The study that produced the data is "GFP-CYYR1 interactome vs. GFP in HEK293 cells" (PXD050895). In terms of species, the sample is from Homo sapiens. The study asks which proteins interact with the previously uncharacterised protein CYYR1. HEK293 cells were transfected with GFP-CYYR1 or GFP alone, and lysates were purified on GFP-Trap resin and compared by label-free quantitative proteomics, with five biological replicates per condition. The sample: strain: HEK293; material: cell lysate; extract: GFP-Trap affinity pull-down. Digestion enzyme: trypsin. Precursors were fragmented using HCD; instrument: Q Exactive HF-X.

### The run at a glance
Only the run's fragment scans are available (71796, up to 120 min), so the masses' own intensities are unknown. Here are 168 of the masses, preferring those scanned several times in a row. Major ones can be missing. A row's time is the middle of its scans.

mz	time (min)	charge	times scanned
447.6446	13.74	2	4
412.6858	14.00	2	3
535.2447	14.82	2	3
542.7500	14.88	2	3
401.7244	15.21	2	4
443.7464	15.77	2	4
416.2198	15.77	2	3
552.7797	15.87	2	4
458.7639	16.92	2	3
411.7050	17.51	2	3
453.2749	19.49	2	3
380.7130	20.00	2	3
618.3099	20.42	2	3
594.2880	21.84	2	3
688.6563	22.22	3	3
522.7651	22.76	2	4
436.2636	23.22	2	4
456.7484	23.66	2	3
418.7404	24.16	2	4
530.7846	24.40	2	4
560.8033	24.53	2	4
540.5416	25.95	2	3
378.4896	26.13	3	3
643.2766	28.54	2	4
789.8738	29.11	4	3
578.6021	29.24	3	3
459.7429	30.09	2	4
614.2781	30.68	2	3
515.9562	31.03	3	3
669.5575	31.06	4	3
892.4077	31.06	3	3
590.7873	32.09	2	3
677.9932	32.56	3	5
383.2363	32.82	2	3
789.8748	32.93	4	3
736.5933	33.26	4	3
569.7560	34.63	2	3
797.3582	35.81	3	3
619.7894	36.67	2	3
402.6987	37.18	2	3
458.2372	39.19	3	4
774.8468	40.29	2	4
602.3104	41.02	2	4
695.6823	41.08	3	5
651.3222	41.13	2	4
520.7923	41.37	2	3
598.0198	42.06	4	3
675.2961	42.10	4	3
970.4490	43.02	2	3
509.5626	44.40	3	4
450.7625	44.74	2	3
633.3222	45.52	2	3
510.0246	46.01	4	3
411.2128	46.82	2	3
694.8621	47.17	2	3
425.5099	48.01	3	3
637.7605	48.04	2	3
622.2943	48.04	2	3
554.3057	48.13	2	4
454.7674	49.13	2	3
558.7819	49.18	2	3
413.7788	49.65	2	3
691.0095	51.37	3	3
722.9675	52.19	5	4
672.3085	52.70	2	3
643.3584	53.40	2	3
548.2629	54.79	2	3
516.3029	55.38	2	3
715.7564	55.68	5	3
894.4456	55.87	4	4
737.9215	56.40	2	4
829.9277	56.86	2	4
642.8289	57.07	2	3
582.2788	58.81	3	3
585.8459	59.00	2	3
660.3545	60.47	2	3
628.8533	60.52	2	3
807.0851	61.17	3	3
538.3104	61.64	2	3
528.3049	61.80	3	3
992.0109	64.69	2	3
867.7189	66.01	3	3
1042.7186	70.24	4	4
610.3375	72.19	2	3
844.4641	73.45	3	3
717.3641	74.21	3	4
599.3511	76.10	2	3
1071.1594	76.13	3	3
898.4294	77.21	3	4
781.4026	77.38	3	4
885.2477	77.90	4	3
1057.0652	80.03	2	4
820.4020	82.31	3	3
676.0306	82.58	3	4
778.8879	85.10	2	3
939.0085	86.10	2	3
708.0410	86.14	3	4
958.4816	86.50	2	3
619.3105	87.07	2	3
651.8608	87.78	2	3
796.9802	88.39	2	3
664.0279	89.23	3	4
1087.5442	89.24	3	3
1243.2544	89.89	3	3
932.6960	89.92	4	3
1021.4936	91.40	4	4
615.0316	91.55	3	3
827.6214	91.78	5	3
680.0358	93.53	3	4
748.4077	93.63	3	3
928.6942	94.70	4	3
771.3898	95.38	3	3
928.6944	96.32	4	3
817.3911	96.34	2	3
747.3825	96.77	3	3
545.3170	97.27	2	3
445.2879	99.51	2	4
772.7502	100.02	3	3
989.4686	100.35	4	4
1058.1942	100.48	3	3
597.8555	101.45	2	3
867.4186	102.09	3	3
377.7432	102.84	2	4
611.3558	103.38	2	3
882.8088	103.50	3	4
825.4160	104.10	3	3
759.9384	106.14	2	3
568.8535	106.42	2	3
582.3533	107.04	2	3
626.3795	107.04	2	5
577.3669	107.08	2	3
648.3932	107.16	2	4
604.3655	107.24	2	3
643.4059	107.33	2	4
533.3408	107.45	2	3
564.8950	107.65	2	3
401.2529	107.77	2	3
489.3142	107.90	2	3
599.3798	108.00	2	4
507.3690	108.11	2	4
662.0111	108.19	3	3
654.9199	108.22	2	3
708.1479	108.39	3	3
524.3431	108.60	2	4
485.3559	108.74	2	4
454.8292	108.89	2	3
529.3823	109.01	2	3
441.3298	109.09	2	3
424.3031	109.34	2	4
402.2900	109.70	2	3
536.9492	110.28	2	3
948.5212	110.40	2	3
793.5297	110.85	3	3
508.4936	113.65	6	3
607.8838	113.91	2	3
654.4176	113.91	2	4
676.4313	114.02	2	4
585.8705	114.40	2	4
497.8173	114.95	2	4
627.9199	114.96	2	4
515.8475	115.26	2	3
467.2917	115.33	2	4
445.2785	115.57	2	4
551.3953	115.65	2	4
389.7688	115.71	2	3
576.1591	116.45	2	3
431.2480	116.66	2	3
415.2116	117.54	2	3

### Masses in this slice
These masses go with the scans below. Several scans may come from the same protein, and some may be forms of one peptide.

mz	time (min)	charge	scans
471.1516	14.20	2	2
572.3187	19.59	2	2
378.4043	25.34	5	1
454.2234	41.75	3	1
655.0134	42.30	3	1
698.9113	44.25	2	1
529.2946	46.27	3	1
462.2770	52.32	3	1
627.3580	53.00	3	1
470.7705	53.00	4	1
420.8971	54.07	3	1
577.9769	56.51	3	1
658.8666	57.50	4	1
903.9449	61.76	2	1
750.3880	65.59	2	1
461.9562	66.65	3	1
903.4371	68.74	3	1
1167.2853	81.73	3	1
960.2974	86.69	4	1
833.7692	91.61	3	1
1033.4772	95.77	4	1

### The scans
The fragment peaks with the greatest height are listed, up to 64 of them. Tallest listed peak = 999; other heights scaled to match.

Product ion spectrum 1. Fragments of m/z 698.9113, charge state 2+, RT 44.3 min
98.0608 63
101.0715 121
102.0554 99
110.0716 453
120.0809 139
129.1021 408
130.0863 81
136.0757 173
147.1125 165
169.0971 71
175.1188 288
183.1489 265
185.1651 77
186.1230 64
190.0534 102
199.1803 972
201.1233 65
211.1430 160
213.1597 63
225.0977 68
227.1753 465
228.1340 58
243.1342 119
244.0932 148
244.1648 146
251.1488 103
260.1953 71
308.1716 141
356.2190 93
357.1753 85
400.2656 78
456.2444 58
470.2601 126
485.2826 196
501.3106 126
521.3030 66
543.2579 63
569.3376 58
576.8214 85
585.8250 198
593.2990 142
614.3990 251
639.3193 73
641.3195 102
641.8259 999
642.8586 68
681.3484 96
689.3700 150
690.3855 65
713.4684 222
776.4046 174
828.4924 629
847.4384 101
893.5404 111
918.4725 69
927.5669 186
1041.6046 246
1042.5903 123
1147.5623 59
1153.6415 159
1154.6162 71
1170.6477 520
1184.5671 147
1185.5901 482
Ranking:
1) IIENVDVITRPK	near certain, 99%
Protein: Actin-related protein 8 (ACTR8, Q9H981)
Annotated peaks: imm(E) at 102.0554 | y1-18 at 129.1021 | y1-17 at 130.0863 | y1 at 147.1125 | int(VI-28) at 185.1651 | a2 at 199.1803 | int(VI) at 213.1597 | b2 at 227.1753 | int(IE) at 243.1342 | int(EN) at 244.0932 | y2 at 244.1648 | b3 at 356.2190 | int(IEN) at 357.1753 | y3 at 400.2656 | int(IENV) at 456.2444 | b4 at 470.2601 | y4 at 501.3106 | y9^2 at 521.3030 | b5 at 569.3376 | y10-18^2 at 576.8214 | y10^2 at 585.8250 | y5 at 614.3990 | precursor-17^2 at 690.3855 | y6 at 713.4684 | y7 at 828.4924 | y8 at 927.5669 | y9 at 1041.6046 | b10 at 1153.6415 | y10 at 1170.6477

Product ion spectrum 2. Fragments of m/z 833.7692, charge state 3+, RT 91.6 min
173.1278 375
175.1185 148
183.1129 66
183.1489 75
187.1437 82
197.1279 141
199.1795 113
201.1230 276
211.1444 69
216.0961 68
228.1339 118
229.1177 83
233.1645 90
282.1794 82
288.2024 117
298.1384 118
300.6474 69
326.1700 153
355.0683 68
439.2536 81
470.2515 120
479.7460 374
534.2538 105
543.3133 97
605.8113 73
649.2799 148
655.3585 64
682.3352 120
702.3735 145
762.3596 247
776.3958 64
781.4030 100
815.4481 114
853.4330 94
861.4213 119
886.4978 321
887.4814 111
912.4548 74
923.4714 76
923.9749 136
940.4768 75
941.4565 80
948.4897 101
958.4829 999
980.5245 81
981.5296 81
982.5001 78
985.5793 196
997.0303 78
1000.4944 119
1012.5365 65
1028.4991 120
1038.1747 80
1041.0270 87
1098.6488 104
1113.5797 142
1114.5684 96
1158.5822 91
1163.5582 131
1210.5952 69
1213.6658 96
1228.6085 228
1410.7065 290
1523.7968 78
Ranking:
1) TVSLVHESFLDLSLPVLDDQSGK	near certain, 99%
Protein: Ubiquitin carboxyl-terminal hydrolase 16 (USP16, Q9Y5T5)
Annotated peaks: a2 at 173.1278 | b2-18 at 183.1129 | int(PV) at 197.1279 | b2 at 201.1230 | int(QS) at 216.0961 | int(LD) at 229.1177 | y9^2 at 479.7460 | y5 at 534.2538 | b11-18^2 at 605.8113 | y6 at 649.2799 | y7 at 762.3596 | b8 at 853.4330 | y8 at 861.4213 | y17-17^2 at 923.4714 | y17-17^2 isotope at 923.9749 | y9-18 at 940.4768 | y9-17 at 941.4565 | y9 at 958.4829 | b9-18 at 982.5001 | b9 at 1000.4944 | b19^2 at 1041.0270 | b10 at 1113.5797 | y11 at 1158.5822 | b11-18 at 1210.5952 | b11 at 1228.6085 | b13-18 at 1410.7065 | b14-18 at 1523.7968
Apparently also in the isolation window: AGDPLDLVALAEQVQK, 2+, precursor 833.95. Ions: b7 at 682.3352 | y6 at 702.3735 | b8 at 781.4030 | y11 at 1213.6658

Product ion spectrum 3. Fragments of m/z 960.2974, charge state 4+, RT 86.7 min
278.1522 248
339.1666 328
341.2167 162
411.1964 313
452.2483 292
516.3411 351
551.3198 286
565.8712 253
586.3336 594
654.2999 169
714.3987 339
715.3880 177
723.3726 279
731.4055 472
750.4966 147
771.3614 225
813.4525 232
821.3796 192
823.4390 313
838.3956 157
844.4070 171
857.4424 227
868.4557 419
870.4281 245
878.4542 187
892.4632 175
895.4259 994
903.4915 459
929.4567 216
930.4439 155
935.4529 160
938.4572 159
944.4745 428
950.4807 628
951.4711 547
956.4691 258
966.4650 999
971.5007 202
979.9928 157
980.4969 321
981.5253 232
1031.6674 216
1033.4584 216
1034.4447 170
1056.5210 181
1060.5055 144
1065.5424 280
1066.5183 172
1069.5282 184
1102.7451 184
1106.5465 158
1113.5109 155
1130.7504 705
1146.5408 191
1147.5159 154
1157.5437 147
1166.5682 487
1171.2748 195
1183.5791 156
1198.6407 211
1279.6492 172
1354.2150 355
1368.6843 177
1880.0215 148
Ranking:
1) GVKRPIVPALVPESLQEQIQSNFIIVIHPGSTTLR via the M+1 peak	toss-up, 55%
Protein: Actin-related protein 8 (ACTR8, Q9H981), if the peptide is right
Annotated peaks: b10^2 at 516.3411 | b11^2 at 565.8712 | y7 at 731.4055 | b7 at 750.4966 | y8 at 868.4557 | b10 at 1031.6674 | a11 at 1102.7451 | b11 at 1130.7504 | y24^2 at 1354.2150

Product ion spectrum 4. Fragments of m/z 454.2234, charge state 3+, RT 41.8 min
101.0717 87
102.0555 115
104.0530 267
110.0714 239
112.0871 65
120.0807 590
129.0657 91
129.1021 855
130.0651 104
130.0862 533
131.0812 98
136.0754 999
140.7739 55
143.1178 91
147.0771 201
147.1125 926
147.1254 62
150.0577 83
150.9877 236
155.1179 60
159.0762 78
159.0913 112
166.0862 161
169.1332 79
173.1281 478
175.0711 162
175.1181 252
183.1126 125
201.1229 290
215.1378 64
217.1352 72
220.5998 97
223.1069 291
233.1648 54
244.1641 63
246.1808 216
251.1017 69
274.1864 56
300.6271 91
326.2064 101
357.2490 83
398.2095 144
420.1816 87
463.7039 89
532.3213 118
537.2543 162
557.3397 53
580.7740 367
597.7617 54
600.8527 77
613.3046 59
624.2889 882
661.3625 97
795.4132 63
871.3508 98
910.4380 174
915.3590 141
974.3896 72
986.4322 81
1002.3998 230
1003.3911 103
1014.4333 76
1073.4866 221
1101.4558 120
Ranking:
1) ISSYDDRFMVK	near certain, 99%
Protein: Protein KHNYN (KHNYN, O15037)
Annotated peaks: imm(M) at 104.0530 | imm(R-17) at 112.0871 | imm(F) at 120.0807 | y1-18 at 129.1021 | y1-17 at 130.0862 | imm(Y) at 136.0754 | int(SS-28) at 147.0771 | y1 at 147.1125 | a2 at 173.1281 | int(SS) at 175.0711 | b2-18 at 183.1126 | b2 at 201.1229 | int(SY-28) at 223.1069 | y2 at 246.1808 | int(SY) at 251.1017 | y6^2 at 398.2095 | y8^2 at 537.2543 | y9^2 at 580.7740 | y10^2 at 624.2889 | y6 at 795.4132 | y7 at 910.4380

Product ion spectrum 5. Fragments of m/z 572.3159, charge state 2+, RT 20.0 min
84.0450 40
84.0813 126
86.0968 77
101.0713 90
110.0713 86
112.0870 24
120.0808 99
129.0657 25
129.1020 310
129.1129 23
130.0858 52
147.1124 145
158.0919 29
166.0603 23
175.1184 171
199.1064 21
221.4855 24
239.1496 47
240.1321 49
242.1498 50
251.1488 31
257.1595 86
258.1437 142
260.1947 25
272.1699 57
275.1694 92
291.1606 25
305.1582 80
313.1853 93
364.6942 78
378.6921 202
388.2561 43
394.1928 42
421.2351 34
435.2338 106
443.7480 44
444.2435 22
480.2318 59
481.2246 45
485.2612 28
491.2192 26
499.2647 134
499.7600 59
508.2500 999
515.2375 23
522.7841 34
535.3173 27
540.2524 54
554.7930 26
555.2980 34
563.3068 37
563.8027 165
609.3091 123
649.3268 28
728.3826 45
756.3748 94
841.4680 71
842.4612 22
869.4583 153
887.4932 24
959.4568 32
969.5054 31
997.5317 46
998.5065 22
Ranking:
1) VRESHFLQK	near certain, 99%
Protein: Protein KHNYN (KHNYN, O15037)
Annotated peaks: imm(E-18) at 84.0450 | imm(K-17) at 84.0813 | imm(L/I) at 86.0968 | imm(Q) at 101.0713 | imm(H) at 110.0713 | imm(R-17) at 112.0870 | imm(F) at 120.0808 | y1-18 at 129.1020 | imm(R) at 129.1129 | y1-17 at 130.0858 | y1 at 147.1124 | b2-17 at 239.1496 | y2-18 at 257.1595 | y2-17 at 258.1437 | y2 at 275.1694 | b5^2 at 305.1582 | b6^2 at 378.6921 | y3 at 388.2561 | b7^2 at 435.2338 | b8^2 at 499.2647 | y8^2 at 522.7841 | y4 at 535.3173 | precursor-18^2 at 563.3068 | precursor-17^2 at 563.8027 | b5 at 609.3091 | a6 at 728.3826 | b6 at 756.3748 | a7 at 841.4680 | b7 at 869.4583 | b8 at 997.5317

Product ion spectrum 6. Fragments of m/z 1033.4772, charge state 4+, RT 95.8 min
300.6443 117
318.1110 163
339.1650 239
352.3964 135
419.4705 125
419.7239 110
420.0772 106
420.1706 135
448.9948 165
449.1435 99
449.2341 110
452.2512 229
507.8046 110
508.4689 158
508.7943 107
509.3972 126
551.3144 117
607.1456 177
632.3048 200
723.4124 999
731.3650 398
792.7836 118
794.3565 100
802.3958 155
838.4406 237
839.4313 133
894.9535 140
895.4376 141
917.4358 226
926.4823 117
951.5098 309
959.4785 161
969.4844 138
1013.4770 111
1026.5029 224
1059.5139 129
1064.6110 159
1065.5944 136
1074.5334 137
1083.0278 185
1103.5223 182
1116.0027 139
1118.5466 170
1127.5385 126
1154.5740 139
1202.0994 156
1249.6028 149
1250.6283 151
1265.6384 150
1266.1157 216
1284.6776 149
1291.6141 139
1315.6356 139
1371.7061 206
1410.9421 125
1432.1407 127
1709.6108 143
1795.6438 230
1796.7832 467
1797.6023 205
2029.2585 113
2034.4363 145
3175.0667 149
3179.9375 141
Ranking:
1) LQQDFVADWCSEGECLAAINSTYNTSGYILDPHTAVAK	very likely, 90%
Protein: Threonine synthase-like 1 (THNSL1, Q8IYQ7)
Annotated peaks: y8^2 at 419.7239 | b5 at 632.3048 | y7 at 723.4124 | b6 at 731.3650 | b7 at 802.3958 | y8 at 838.4406 | b8 at 917.4358 | y9 at 951.5098 | y18^2 at 969.4844 | y19^2 at 1026.5029 | y10 at 1064.6110 | y20-17^2 at 1074.5334 | y20^2 at 1083.0278 | b9 at 1103.5223 | y21^2 at 1118.5466 | y23-17^2 at 1202.0994 | y12 at 1284.6776 | y13 at 1371.7061

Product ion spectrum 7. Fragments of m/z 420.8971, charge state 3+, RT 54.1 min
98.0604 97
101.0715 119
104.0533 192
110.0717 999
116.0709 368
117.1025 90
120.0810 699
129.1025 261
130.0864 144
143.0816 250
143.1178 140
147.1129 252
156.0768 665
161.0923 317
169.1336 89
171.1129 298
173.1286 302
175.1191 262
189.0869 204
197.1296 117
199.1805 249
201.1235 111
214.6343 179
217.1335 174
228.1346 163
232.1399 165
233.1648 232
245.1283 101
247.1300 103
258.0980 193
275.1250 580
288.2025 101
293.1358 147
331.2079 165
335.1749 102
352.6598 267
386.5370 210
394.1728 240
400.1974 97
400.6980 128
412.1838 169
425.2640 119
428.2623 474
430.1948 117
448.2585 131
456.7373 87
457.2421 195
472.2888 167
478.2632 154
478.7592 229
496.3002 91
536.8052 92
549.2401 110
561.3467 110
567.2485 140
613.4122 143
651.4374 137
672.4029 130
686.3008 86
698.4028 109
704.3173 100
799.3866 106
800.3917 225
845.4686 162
Ranking:
1) STVQFHILGMK	near certain, 99%
Protein: RING finger and CHY zinc finger domain-containing protein 1 (RCHY1, Q96PM5)
Annotated peaks: imm(Q) at 101.0715 | imm(M) at 104.0533 | imm(H) at 110.0717 | imm(F) at 120.0810 | y1-18 at 129.1025 | y1-17 at 130.0864 | y1 at 147.1129 | a2 at 161.0923 | b2 at 189.0869 | y3 at 335.1749 | y4 at 448.2585 | y8-17^2 at 478.7592 | y9^2 at 536.8052 | y5 at 561.3467 | y6 at 698.4028 | y7 at 845.4686

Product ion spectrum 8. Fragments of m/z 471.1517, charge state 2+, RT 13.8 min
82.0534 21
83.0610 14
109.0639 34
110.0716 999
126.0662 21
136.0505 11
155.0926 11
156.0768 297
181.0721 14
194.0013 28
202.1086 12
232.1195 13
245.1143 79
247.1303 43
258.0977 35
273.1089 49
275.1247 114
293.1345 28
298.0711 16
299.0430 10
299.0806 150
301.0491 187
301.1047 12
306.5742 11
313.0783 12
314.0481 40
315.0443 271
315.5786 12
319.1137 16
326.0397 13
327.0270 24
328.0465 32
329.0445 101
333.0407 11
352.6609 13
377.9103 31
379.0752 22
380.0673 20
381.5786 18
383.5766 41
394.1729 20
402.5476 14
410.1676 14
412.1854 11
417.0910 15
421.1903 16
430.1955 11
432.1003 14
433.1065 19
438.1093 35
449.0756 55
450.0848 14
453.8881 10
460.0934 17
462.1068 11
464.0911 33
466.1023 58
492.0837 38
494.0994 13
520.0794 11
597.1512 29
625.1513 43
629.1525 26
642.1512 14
Ranking: not identified

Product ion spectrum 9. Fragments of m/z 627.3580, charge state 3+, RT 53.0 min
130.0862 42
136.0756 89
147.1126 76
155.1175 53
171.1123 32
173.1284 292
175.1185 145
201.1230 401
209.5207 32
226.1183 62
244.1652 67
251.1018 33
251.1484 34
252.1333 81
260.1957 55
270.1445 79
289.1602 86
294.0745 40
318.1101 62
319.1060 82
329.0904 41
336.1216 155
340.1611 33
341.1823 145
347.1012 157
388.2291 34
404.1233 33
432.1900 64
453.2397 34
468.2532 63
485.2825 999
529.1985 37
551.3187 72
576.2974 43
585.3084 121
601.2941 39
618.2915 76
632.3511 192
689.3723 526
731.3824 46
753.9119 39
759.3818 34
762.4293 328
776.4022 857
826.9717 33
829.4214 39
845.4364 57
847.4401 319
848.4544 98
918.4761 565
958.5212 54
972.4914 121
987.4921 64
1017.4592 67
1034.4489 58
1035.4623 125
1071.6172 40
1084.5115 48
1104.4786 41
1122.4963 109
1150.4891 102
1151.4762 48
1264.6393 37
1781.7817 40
Ranking:
1) DLKPQNLLINERGELK	very likely, 90%
Protein: Cyclin-dependent kinase 16 (CDK16, Q00536) (or a close relative)
Annotated peaks: y1-17 at 130.0862 | y1 at 147.1126 | a2 at 201.1230 | y2 at 260.1957 | y14^3 at 551.3187 | y13-17^2 at 753.9119 | y13^2 at 762.4293 | y7 at 845.4364 | y8 at 958.5212 | y9 at 1071.6172

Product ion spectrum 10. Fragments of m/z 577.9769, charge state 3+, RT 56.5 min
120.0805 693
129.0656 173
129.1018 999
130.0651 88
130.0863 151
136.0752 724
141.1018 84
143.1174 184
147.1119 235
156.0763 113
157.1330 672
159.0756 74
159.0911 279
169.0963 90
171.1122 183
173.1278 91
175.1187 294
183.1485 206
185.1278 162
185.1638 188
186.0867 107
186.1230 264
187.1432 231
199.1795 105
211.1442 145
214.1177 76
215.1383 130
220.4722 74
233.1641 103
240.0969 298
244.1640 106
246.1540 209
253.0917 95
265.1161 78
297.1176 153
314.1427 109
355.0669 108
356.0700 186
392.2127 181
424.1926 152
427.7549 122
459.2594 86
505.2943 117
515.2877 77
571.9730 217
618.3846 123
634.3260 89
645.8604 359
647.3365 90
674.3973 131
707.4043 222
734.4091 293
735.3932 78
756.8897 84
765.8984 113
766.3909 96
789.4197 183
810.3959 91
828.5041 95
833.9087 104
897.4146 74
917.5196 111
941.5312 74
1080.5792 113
Ranking:
1) QQGQPLYKDSWLLR	near certain, 99%
Protein: Actin-related protein 8 (ACTR8, Q9H981)
Annotated peaks: imm(Y) at 136.0752 | imm(W) at 159.0911 | y1 at 175.1187 | b2-17 at 240.0969 | b3-17 at 297.1176 | b3 at 314.1427 | b4-18 at 424.1926 | y7^2 at 459.2594 | precursor-18^3 at 571.9730 | b6-18 at 634.3260 | y10^2 at 645.8604 | y5 at 674.3973 | y6 at 789.4197 | y7 at 917.5196 | y8 at 1080.5792

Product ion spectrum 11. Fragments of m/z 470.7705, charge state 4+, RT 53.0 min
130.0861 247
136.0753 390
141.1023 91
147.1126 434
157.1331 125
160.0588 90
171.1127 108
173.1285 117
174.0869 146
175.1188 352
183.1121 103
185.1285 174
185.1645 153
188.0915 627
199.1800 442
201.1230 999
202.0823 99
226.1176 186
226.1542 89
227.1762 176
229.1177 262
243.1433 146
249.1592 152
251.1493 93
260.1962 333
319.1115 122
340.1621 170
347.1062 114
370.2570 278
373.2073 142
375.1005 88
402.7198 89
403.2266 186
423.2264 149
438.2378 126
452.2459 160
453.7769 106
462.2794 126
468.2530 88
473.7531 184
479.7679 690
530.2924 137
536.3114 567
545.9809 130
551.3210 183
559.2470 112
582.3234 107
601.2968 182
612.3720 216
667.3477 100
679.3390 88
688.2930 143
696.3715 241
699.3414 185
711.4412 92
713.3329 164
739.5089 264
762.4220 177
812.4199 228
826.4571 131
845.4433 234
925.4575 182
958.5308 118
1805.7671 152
The same neutral mass as scan 9, in a different charge state and at about the same time. Shared peaks include that scan's y1, y2, y7, y8, y13^2 and y14^3.
Ranking:
1) DLKPQNLLINERGELK	near certain, 99%
Protein: Cyclin-dependent kinase 16 (CDK16, Q00536) (or a close relative)
Annotated peaks: y1-17 at 130.0861 | y1 at 147.1126 | a2 at 201.1230 | b2 at 229.1177 | y2 at 260.1962 | int(PQN) at 340.1621 | y7^2 at 423.2264 | int(KPQN) at 468.2530 | y8^2 at 479.7679 | y9^2 at 536.3114 | y14^3 at 551.3210 | b5 at 582.3234 | b6-17 at 679.3390 | b6 at 696.3715 | y13^2 at 762.4220 | y7 at 845.4433 | y8 at 958.5308

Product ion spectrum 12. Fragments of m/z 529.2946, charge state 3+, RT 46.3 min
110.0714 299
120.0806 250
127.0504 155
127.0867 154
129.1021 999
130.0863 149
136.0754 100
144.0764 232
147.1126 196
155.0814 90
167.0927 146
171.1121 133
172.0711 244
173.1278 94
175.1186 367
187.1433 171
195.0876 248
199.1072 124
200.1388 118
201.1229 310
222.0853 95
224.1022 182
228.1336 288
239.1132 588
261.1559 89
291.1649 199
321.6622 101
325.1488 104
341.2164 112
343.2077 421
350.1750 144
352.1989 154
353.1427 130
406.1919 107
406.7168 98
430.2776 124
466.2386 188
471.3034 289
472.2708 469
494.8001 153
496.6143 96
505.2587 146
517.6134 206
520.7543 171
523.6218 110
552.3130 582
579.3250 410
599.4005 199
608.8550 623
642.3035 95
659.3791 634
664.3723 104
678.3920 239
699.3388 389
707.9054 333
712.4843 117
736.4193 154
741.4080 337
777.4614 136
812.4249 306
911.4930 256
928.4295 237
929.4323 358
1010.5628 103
Ranking:
1) NGPTLDEFLKKPAR	near certain, 99%
Protein: Protein KHNYN (KHNYN, O15037)
Annotated peaks: imm(F) at 120.0806 | a2 at 144.0764 | b2 at 172.0711 | y1 at 175.1186 | y3 at 343.2077 | b4-17 at 353.1427 | y7^2 at 430.2776 | y4 at 471.3034 | y12^3 at 472.2708 | y8^2 at 494.8001 | precursor-17^3 at 523.6218 | y9^2 at 552.3130 | y5 at 599.4005 | y10^2 at 608.8550 | y11^2 at 659.3791 | y12^2 at 707.9054 | y6 at 712.4843 | y13^2 at 736.4193

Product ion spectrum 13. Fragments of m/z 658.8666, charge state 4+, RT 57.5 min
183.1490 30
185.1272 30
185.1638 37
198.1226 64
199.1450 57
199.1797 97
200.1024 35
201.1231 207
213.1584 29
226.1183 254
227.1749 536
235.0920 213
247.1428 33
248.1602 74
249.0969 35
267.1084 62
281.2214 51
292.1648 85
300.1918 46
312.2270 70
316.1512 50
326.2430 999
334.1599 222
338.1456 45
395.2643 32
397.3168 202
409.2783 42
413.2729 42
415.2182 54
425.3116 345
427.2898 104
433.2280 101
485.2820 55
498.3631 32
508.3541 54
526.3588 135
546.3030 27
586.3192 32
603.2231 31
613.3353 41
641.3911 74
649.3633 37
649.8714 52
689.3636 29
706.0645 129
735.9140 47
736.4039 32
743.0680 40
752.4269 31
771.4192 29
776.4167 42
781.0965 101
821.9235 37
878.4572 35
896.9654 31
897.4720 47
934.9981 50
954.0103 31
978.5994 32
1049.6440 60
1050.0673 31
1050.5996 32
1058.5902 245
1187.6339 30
Ranking:
1) YKPQPLINHAPRLDSEGIELITK	very likely, 90%
Protein: Cyclin-dependent kinase 17 (CDK17, Q00537)
Annotated peaks: y2 at 248.1602 | b2 at 292.1648 | b9^2 at 546.3030 | y19^3 at 706.0645 | y13^2 at 735.9140 | y14^2 at 771.4192 | y21^3 at 781.0965 | y16^2 at 896.9654 | y16^2 isotope at 897.4720 | y19-17^2 at 1050.0673 | y19^2 at 1058.5902

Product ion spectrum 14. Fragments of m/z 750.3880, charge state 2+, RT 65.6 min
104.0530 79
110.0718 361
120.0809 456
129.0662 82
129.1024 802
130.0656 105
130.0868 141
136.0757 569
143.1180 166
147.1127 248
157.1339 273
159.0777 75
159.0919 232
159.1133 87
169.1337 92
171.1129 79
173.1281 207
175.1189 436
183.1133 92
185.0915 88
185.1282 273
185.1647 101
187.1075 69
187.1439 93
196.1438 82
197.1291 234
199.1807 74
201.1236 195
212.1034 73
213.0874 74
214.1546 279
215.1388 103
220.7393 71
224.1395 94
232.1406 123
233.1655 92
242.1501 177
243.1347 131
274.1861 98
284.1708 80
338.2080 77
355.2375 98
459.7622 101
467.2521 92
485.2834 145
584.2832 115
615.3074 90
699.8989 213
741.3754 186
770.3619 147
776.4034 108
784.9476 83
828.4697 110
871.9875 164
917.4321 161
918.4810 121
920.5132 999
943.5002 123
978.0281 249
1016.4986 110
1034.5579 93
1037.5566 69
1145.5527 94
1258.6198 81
Ranking:
1) QLLEVFWGQDHK	near certain, 99%
Protein: Protein KHNYN (KHNYN, O15037)
Annotated peaks: imm(H) at 110.0718 | imm(F) at 120.0809 | y1-18 at 129.1024 | y1-17 at 130.0868 | y1 at 147.1127 | imm(W) at 159.0919 | a2 at 214.1546 | b2-18 at 224.1395 | b2 at 242.1501 | y2 at 284.1708 | b3-17 at 338.2080 | b3 at 355.2375 | b4-17 at 467.2521 | y5 at 584.2832 | precursor-18^2 at 741.3754 | y6 at 770.3619 | y7 at 917.4321 | y8 at 1016.4986 | y9 at 1145.5527 | y10 at 1258.6198

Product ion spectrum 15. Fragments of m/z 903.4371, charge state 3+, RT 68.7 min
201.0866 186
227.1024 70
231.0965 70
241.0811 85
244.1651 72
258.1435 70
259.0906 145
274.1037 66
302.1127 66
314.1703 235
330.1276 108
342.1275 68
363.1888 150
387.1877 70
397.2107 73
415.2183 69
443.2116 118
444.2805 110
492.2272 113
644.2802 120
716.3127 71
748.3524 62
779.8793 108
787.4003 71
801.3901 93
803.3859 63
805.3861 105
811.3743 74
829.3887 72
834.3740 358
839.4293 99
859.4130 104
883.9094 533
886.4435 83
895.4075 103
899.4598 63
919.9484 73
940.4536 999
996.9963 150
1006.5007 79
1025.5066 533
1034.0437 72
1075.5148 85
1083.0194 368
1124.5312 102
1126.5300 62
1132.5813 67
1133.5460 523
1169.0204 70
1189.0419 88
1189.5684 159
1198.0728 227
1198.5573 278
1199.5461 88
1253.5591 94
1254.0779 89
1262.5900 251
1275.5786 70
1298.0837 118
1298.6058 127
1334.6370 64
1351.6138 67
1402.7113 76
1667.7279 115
Ranking:
1) LAEETDGIIVSNDQFRDLAEESEK	near certain, 99%
Protein: Protein KHNYN (KHNYN, O15037)
Annotated peaks: int(AE) at 201.0866 | int(ET) at 231.0965 | int(EE-18) at 241.0811 | y2-18 at 258.1435 | int(EE) at 259.0906 | int(TDG) at 274.1037 | b3 at 314.1703 | int(AEE) at 330.1276 | y3 at 363.1888 | int(TDGI) at 387.1877 | a4 at 415.2183 | b4 at 443.2116 | y4 at 492.2272 | b7 at 716.3127 | y7 at 805.3861 | b8-18 at 811.3743 | b8 at 829.3887 | y14^2 at 834.3740 | y15^2 at 883.9094 | b16-17^2 at 886.4435 | y16^2 at 940.4536 | y17^2 at 996.9963 | y18^2 at 1025.5066 | y19^2 at 1083.0194 | y20-18^2 at 1124.5312 | y20^2 at 1133.5460 | y21-18^2 at 1189.0419 | y21-17^2 at 1189.5684 | y21^2 at 1198.0728 | y22-18^2 at 1253.5591 | y22-17^2 at 1254.0779 | y22^2 at 1262.5900 | y23^2 at 1298.0837 | y11-17 at 1334.6370 | y14 at 1667.7279

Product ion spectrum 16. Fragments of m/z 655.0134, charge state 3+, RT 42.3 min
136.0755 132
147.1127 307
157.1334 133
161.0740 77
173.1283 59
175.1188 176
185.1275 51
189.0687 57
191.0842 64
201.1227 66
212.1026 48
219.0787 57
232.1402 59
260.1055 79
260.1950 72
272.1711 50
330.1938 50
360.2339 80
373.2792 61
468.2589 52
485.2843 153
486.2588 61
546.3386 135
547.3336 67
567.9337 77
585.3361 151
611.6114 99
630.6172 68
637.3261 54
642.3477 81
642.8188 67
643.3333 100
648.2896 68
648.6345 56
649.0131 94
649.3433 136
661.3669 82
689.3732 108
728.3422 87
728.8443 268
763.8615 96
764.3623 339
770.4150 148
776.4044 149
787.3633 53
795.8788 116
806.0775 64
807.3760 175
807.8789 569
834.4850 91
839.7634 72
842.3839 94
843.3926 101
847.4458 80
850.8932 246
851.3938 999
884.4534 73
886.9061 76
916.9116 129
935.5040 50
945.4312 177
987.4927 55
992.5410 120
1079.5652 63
Ranking:
1) TDRIVGQNSGTSMKDLLK	near certain, 99%
Protein: Threonine synthase-like 1 (THNSL1, Q8IYQ7)
Annotated peaks: y1 at 147.1127 | y2 at 260.1950 | y3 at 373.2792 | y8^2 at 468.2589 | b4 at 486.2588 | b5 at 585.3361 | b6 at 642.3477 | precursor-18^3 at 649.0131 | precursor-17^3 at 649.3433 | b7 at 770.4150 | b15-17^2 at 787.3633 | b15^2 at 795.8788 | y7 at 834.4850 | b8 at 884.4534 | y9 at 992.5410 | y10 at 1079.5652

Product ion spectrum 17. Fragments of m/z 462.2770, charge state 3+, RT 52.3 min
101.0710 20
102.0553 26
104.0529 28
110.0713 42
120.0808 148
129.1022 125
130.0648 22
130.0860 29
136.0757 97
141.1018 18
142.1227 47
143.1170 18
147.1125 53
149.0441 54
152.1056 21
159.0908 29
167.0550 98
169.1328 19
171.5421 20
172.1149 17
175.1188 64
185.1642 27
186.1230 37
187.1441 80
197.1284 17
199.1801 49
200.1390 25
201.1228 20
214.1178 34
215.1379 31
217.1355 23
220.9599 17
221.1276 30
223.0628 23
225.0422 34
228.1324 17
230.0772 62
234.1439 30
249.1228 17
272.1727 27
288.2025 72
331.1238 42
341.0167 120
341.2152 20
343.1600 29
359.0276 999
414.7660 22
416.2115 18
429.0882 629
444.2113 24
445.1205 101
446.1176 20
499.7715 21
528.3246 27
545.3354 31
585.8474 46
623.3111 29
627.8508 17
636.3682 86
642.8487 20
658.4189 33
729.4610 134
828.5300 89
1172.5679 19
Ranking:
1) LTDNLVALKEIR	near certain, 99%
Protein: Cyclin-dependent kinase 16 (CDK16, Q00536)
Annotated peaks: imm(E) at 102.0553 | y1 at 175.1188 | a2 at 187.1441 | b2-18 at 197.1284 | b2 at 215.1379 | y2 at 288.2025 | y7^2 at 414.7660 | a4 at 416.2115 | b4 at 444.2113 | y9^2 at 528.3246 | y4 at 545.3354 | y10^2 at 585.8474 | y11-17^2 at 627.8508 | y11^2 at 636.3682 | y5 at 658.4189 | y6 at 729.4610 | y7 at 828.5300

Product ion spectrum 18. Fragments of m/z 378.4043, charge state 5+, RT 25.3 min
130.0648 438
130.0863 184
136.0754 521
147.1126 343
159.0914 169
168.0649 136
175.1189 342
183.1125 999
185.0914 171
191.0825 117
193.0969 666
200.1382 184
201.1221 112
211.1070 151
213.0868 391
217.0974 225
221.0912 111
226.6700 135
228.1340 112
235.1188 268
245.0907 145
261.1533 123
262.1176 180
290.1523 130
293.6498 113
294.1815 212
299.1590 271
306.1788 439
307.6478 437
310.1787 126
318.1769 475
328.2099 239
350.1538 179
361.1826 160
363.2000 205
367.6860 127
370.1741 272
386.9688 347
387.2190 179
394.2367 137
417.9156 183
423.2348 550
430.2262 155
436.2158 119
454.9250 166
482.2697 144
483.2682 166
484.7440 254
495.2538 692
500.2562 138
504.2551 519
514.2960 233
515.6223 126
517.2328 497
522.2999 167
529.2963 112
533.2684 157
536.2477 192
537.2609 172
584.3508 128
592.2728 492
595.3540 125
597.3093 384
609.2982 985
Ranking:
1) EVDPLRIPPHHPHTSR	near certain, 99%
Protein: Proteasome inhibitor PI31 subunit (PSMF1, Q92530)
Annotated peaks: y1 at 175.1189 | a2 at 201.1221 | b2-18 at 211.1070 | y5-18^2 at 290.1523 | y5^2 at 299.1590 | y3 at 363.2000 | y6^2 at 367.6860 | y7^2 at 436.2158 | y12^3 at 483.2682 | y8^2 at 484.7440 | y4 at 500.2562 | y13^3 at 515.6223 | y9^2 at 533.2684 | y5 at 597.3093

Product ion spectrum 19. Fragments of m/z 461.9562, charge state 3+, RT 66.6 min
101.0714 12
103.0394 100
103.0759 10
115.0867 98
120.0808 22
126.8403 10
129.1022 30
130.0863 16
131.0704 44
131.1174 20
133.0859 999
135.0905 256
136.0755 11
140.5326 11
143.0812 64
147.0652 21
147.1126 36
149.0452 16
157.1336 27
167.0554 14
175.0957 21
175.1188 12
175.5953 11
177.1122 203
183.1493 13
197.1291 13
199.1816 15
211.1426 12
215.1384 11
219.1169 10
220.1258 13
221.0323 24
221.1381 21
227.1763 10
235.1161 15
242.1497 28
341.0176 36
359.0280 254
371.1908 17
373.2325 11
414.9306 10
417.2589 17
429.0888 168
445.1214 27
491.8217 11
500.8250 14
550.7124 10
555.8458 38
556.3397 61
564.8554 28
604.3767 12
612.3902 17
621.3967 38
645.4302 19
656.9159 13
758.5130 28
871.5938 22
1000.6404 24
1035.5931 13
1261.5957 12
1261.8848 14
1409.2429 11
Ranking:
1) AALQELLSKGLIK	near certain, 99%
Protein: Small ribosomal subunit protein eS25 (RPS25, P62851)
Annotated peaks: imm(Q) at 101.0714 | a2 at 115.0867 | y1-18 at 129.1022 | y1-17 at 130.0863 | b2 at 143.0812 | y1 at 147.1126 | y9-18^2 at 491.8217 | y9^2 at 500.8250 | y10-18^2 at 555.8458 | y10-17^2 at 556.3397 | y10^2 at 564.8554 | y11-18^2 at 612.3902 | y11^2 at 621.3967 | y6 at 645.4302 | y12^2 at 656.9159 | y7 at 758.5130 | y8 at 871.5938 | y9 at 1000.6404

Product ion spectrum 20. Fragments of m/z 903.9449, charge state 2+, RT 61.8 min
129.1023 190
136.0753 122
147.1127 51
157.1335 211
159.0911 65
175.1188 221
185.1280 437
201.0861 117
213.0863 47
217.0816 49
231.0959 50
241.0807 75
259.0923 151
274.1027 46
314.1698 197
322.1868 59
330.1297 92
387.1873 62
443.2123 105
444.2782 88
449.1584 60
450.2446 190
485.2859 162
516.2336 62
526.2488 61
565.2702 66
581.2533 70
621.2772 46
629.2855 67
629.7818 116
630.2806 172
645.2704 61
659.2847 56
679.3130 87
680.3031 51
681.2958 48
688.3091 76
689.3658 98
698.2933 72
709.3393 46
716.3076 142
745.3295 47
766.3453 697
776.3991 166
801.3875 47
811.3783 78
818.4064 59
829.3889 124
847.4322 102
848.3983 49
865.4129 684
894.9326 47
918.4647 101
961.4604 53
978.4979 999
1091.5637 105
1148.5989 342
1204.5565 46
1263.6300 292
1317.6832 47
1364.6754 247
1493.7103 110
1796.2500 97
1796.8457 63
Compared with scan 15, the neutral mass is about 901.41 Da lighter. Shared peaks include that scan's b3, b4, b7 and b8.
Ranking:
1) LAEETDGIIVSNDQFR	near certain, 99%
Protein: Protein KHNYN (KHNYN, O15037)
Annotated peaks: a2 at 157.1335 | y1 at 175.1188 | b2 at 185.1280 | int(AE) at 201.0861 | int(ET-18) at 213.0863 | int(TD) at 217.0816 | int(ET) at 231.0959 | int(EE-18) at 241.0807 | int(EE) at 259.0923 | int(TDG) at 274.1027 | b3 at 314.1698 | y2 at 322.1868 | int(AEE) at 330.1297 | int(TDGI) at 387.1873 | b4 at 443.2123 | y3 at 450.2446 | b5-18 at 526.2488 | y4 at 565.2702 | b6 at 659.2847 | y5 at 679.3130 | a7 at 688.3091 | b7-18 at 698.2933 | b7 at 716.3076 | y6 at 766.3453 | b8-18 at 811.3783 | b8 at 829.3889 | y7 at 865.4129 | precursor-18^2 at 894.9326 | y8 at 978.4979 | y10 at 1148.5989 | y11 at 1263.6300 | y12 at 1364.6754 | y13 at 1493.7103

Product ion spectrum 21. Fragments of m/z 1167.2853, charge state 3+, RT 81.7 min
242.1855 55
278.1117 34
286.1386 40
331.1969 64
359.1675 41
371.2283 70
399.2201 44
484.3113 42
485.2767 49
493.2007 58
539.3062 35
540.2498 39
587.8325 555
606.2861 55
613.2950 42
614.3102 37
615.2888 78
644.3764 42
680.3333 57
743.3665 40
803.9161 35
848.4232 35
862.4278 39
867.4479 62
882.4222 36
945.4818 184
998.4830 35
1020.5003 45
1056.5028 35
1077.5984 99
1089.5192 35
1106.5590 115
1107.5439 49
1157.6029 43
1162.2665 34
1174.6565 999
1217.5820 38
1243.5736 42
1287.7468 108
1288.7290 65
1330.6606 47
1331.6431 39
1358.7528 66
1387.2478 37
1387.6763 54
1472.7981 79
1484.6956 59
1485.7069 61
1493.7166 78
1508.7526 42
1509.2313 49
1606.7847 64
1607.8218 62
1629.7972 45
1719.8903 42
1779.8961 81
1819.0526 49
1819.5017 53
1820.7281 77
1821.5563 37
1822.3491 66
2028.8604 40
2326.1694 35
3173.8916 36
Ranking:
1) IKEINETSSSQLYLLGSYNALPPLHEALLER via the M+1 peak	very likely, 90%
Protein: Threonine synthase-like 1 (THNSL1, Q8IYQ7)
Annotated peaks: b2 at 242.1855 | int(YN) at 278.1117 | b3 at 371.2283 | b4 at 484.3113 | y9^2 at 539.3062 | y10^2 at 587.8325 | y11^2 at 644.3764 | b14^2 at 803.9161 | y9 at 1077.5984 | b20^2 at 1106.5590 | y10 at 1174.6565 | b11 at 1217.5820 | y11 at 1287.7468 | b12 at 1330.6606 | y12 at 1358.7528 | y13 at 1472.7981 | b15 at 1719.8903

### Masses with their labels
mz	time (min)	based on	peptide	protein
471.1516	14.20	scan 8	unlabelled	-
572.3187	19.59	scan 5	VRESHFLQK	KHNYN
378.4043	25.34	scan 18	EVDPLRIPPHHPHTSR	PSMF1
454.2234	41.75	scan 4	ISSYDDRFMVK	KHNYN
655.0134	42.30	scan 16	TDRIVGQNSGTSMKDLLK	THNSL1
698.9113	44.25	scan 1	IIENVDVITRPK	ACTR8
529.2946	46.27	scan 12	NGPTLDEFLKKPAR	KHNYN
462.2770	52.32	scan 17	LTDNLVALKEIR	CDK16
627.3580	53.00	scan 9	DLKPQNLLINERGELK	CDK16 (or a close relative)
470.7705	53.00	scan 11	DLKPQNLLINERGELK	CDK16 (or a close relative)
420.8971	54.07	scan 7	STVQFHILGMK	RCHY1
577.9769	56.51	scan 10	QQGQPLYKDSWLLR	ACTR8
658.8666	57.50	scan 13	YKPQPLINHAPRLDSEGIELITK	CDK17
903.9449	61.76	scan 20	LAEETDGIIVSNDQFR	KHNYN
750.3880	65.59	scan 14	QLLEVFWGQDHK	KHNYN
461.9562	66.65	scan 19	AALQELLSKGLIK	RPS25
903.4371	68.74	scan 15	LAEETDGIIVSNDQFRDLAEESEK	KHNYN
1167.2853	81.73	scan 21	IKEINETSSSQLYLLGSYNALPPLHEALLER via the M+1 peak	THNSL1
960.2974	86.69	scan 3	GVKRPIVPALVPESLQEQIQSNFIIVIHPGSTTLR via the M+1 peak (uncertain)	ACTR8, if the peptide is right
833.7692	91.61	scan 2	TVSLVHESFLDLSLPVLDDQSGK	USP16
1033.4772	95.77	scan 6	LQQDFVADWCSEGECLAAINSTYNTSGYILDPHTAVAK	THNSL1

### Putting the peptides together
- Scans 1 and 10: 2 peptides of Actin-related protein 8 (ACTR8, Q9H981). These scans cover residues 81-94 and 566-577 of its 624 residues. Scan 3 may belong here too.
- Scans 4, 5, 12, 14, 15 and 20: 6 peptides of Protein KHNYN (KHNYN, O15037). These scans cover residues 492-500, 520-554, 583-596 and 641-652 of its 678 residues.
- Scans 6, 16 and 21: 3 peptides of Threonine synthase-like 1 (THNSL1, Q8IYQ7). These scans cover residues 170-187, 610-647 and 681-711 of its 743 residues.
- Scans 9, 11 and 17: 2 peptides of Cyclin-dependent kinase 16 (CDK16, Q00536). These scans cover residues 186-197 and 286-301 of its 496 residues. 1 of the peptides could also come from a close relative.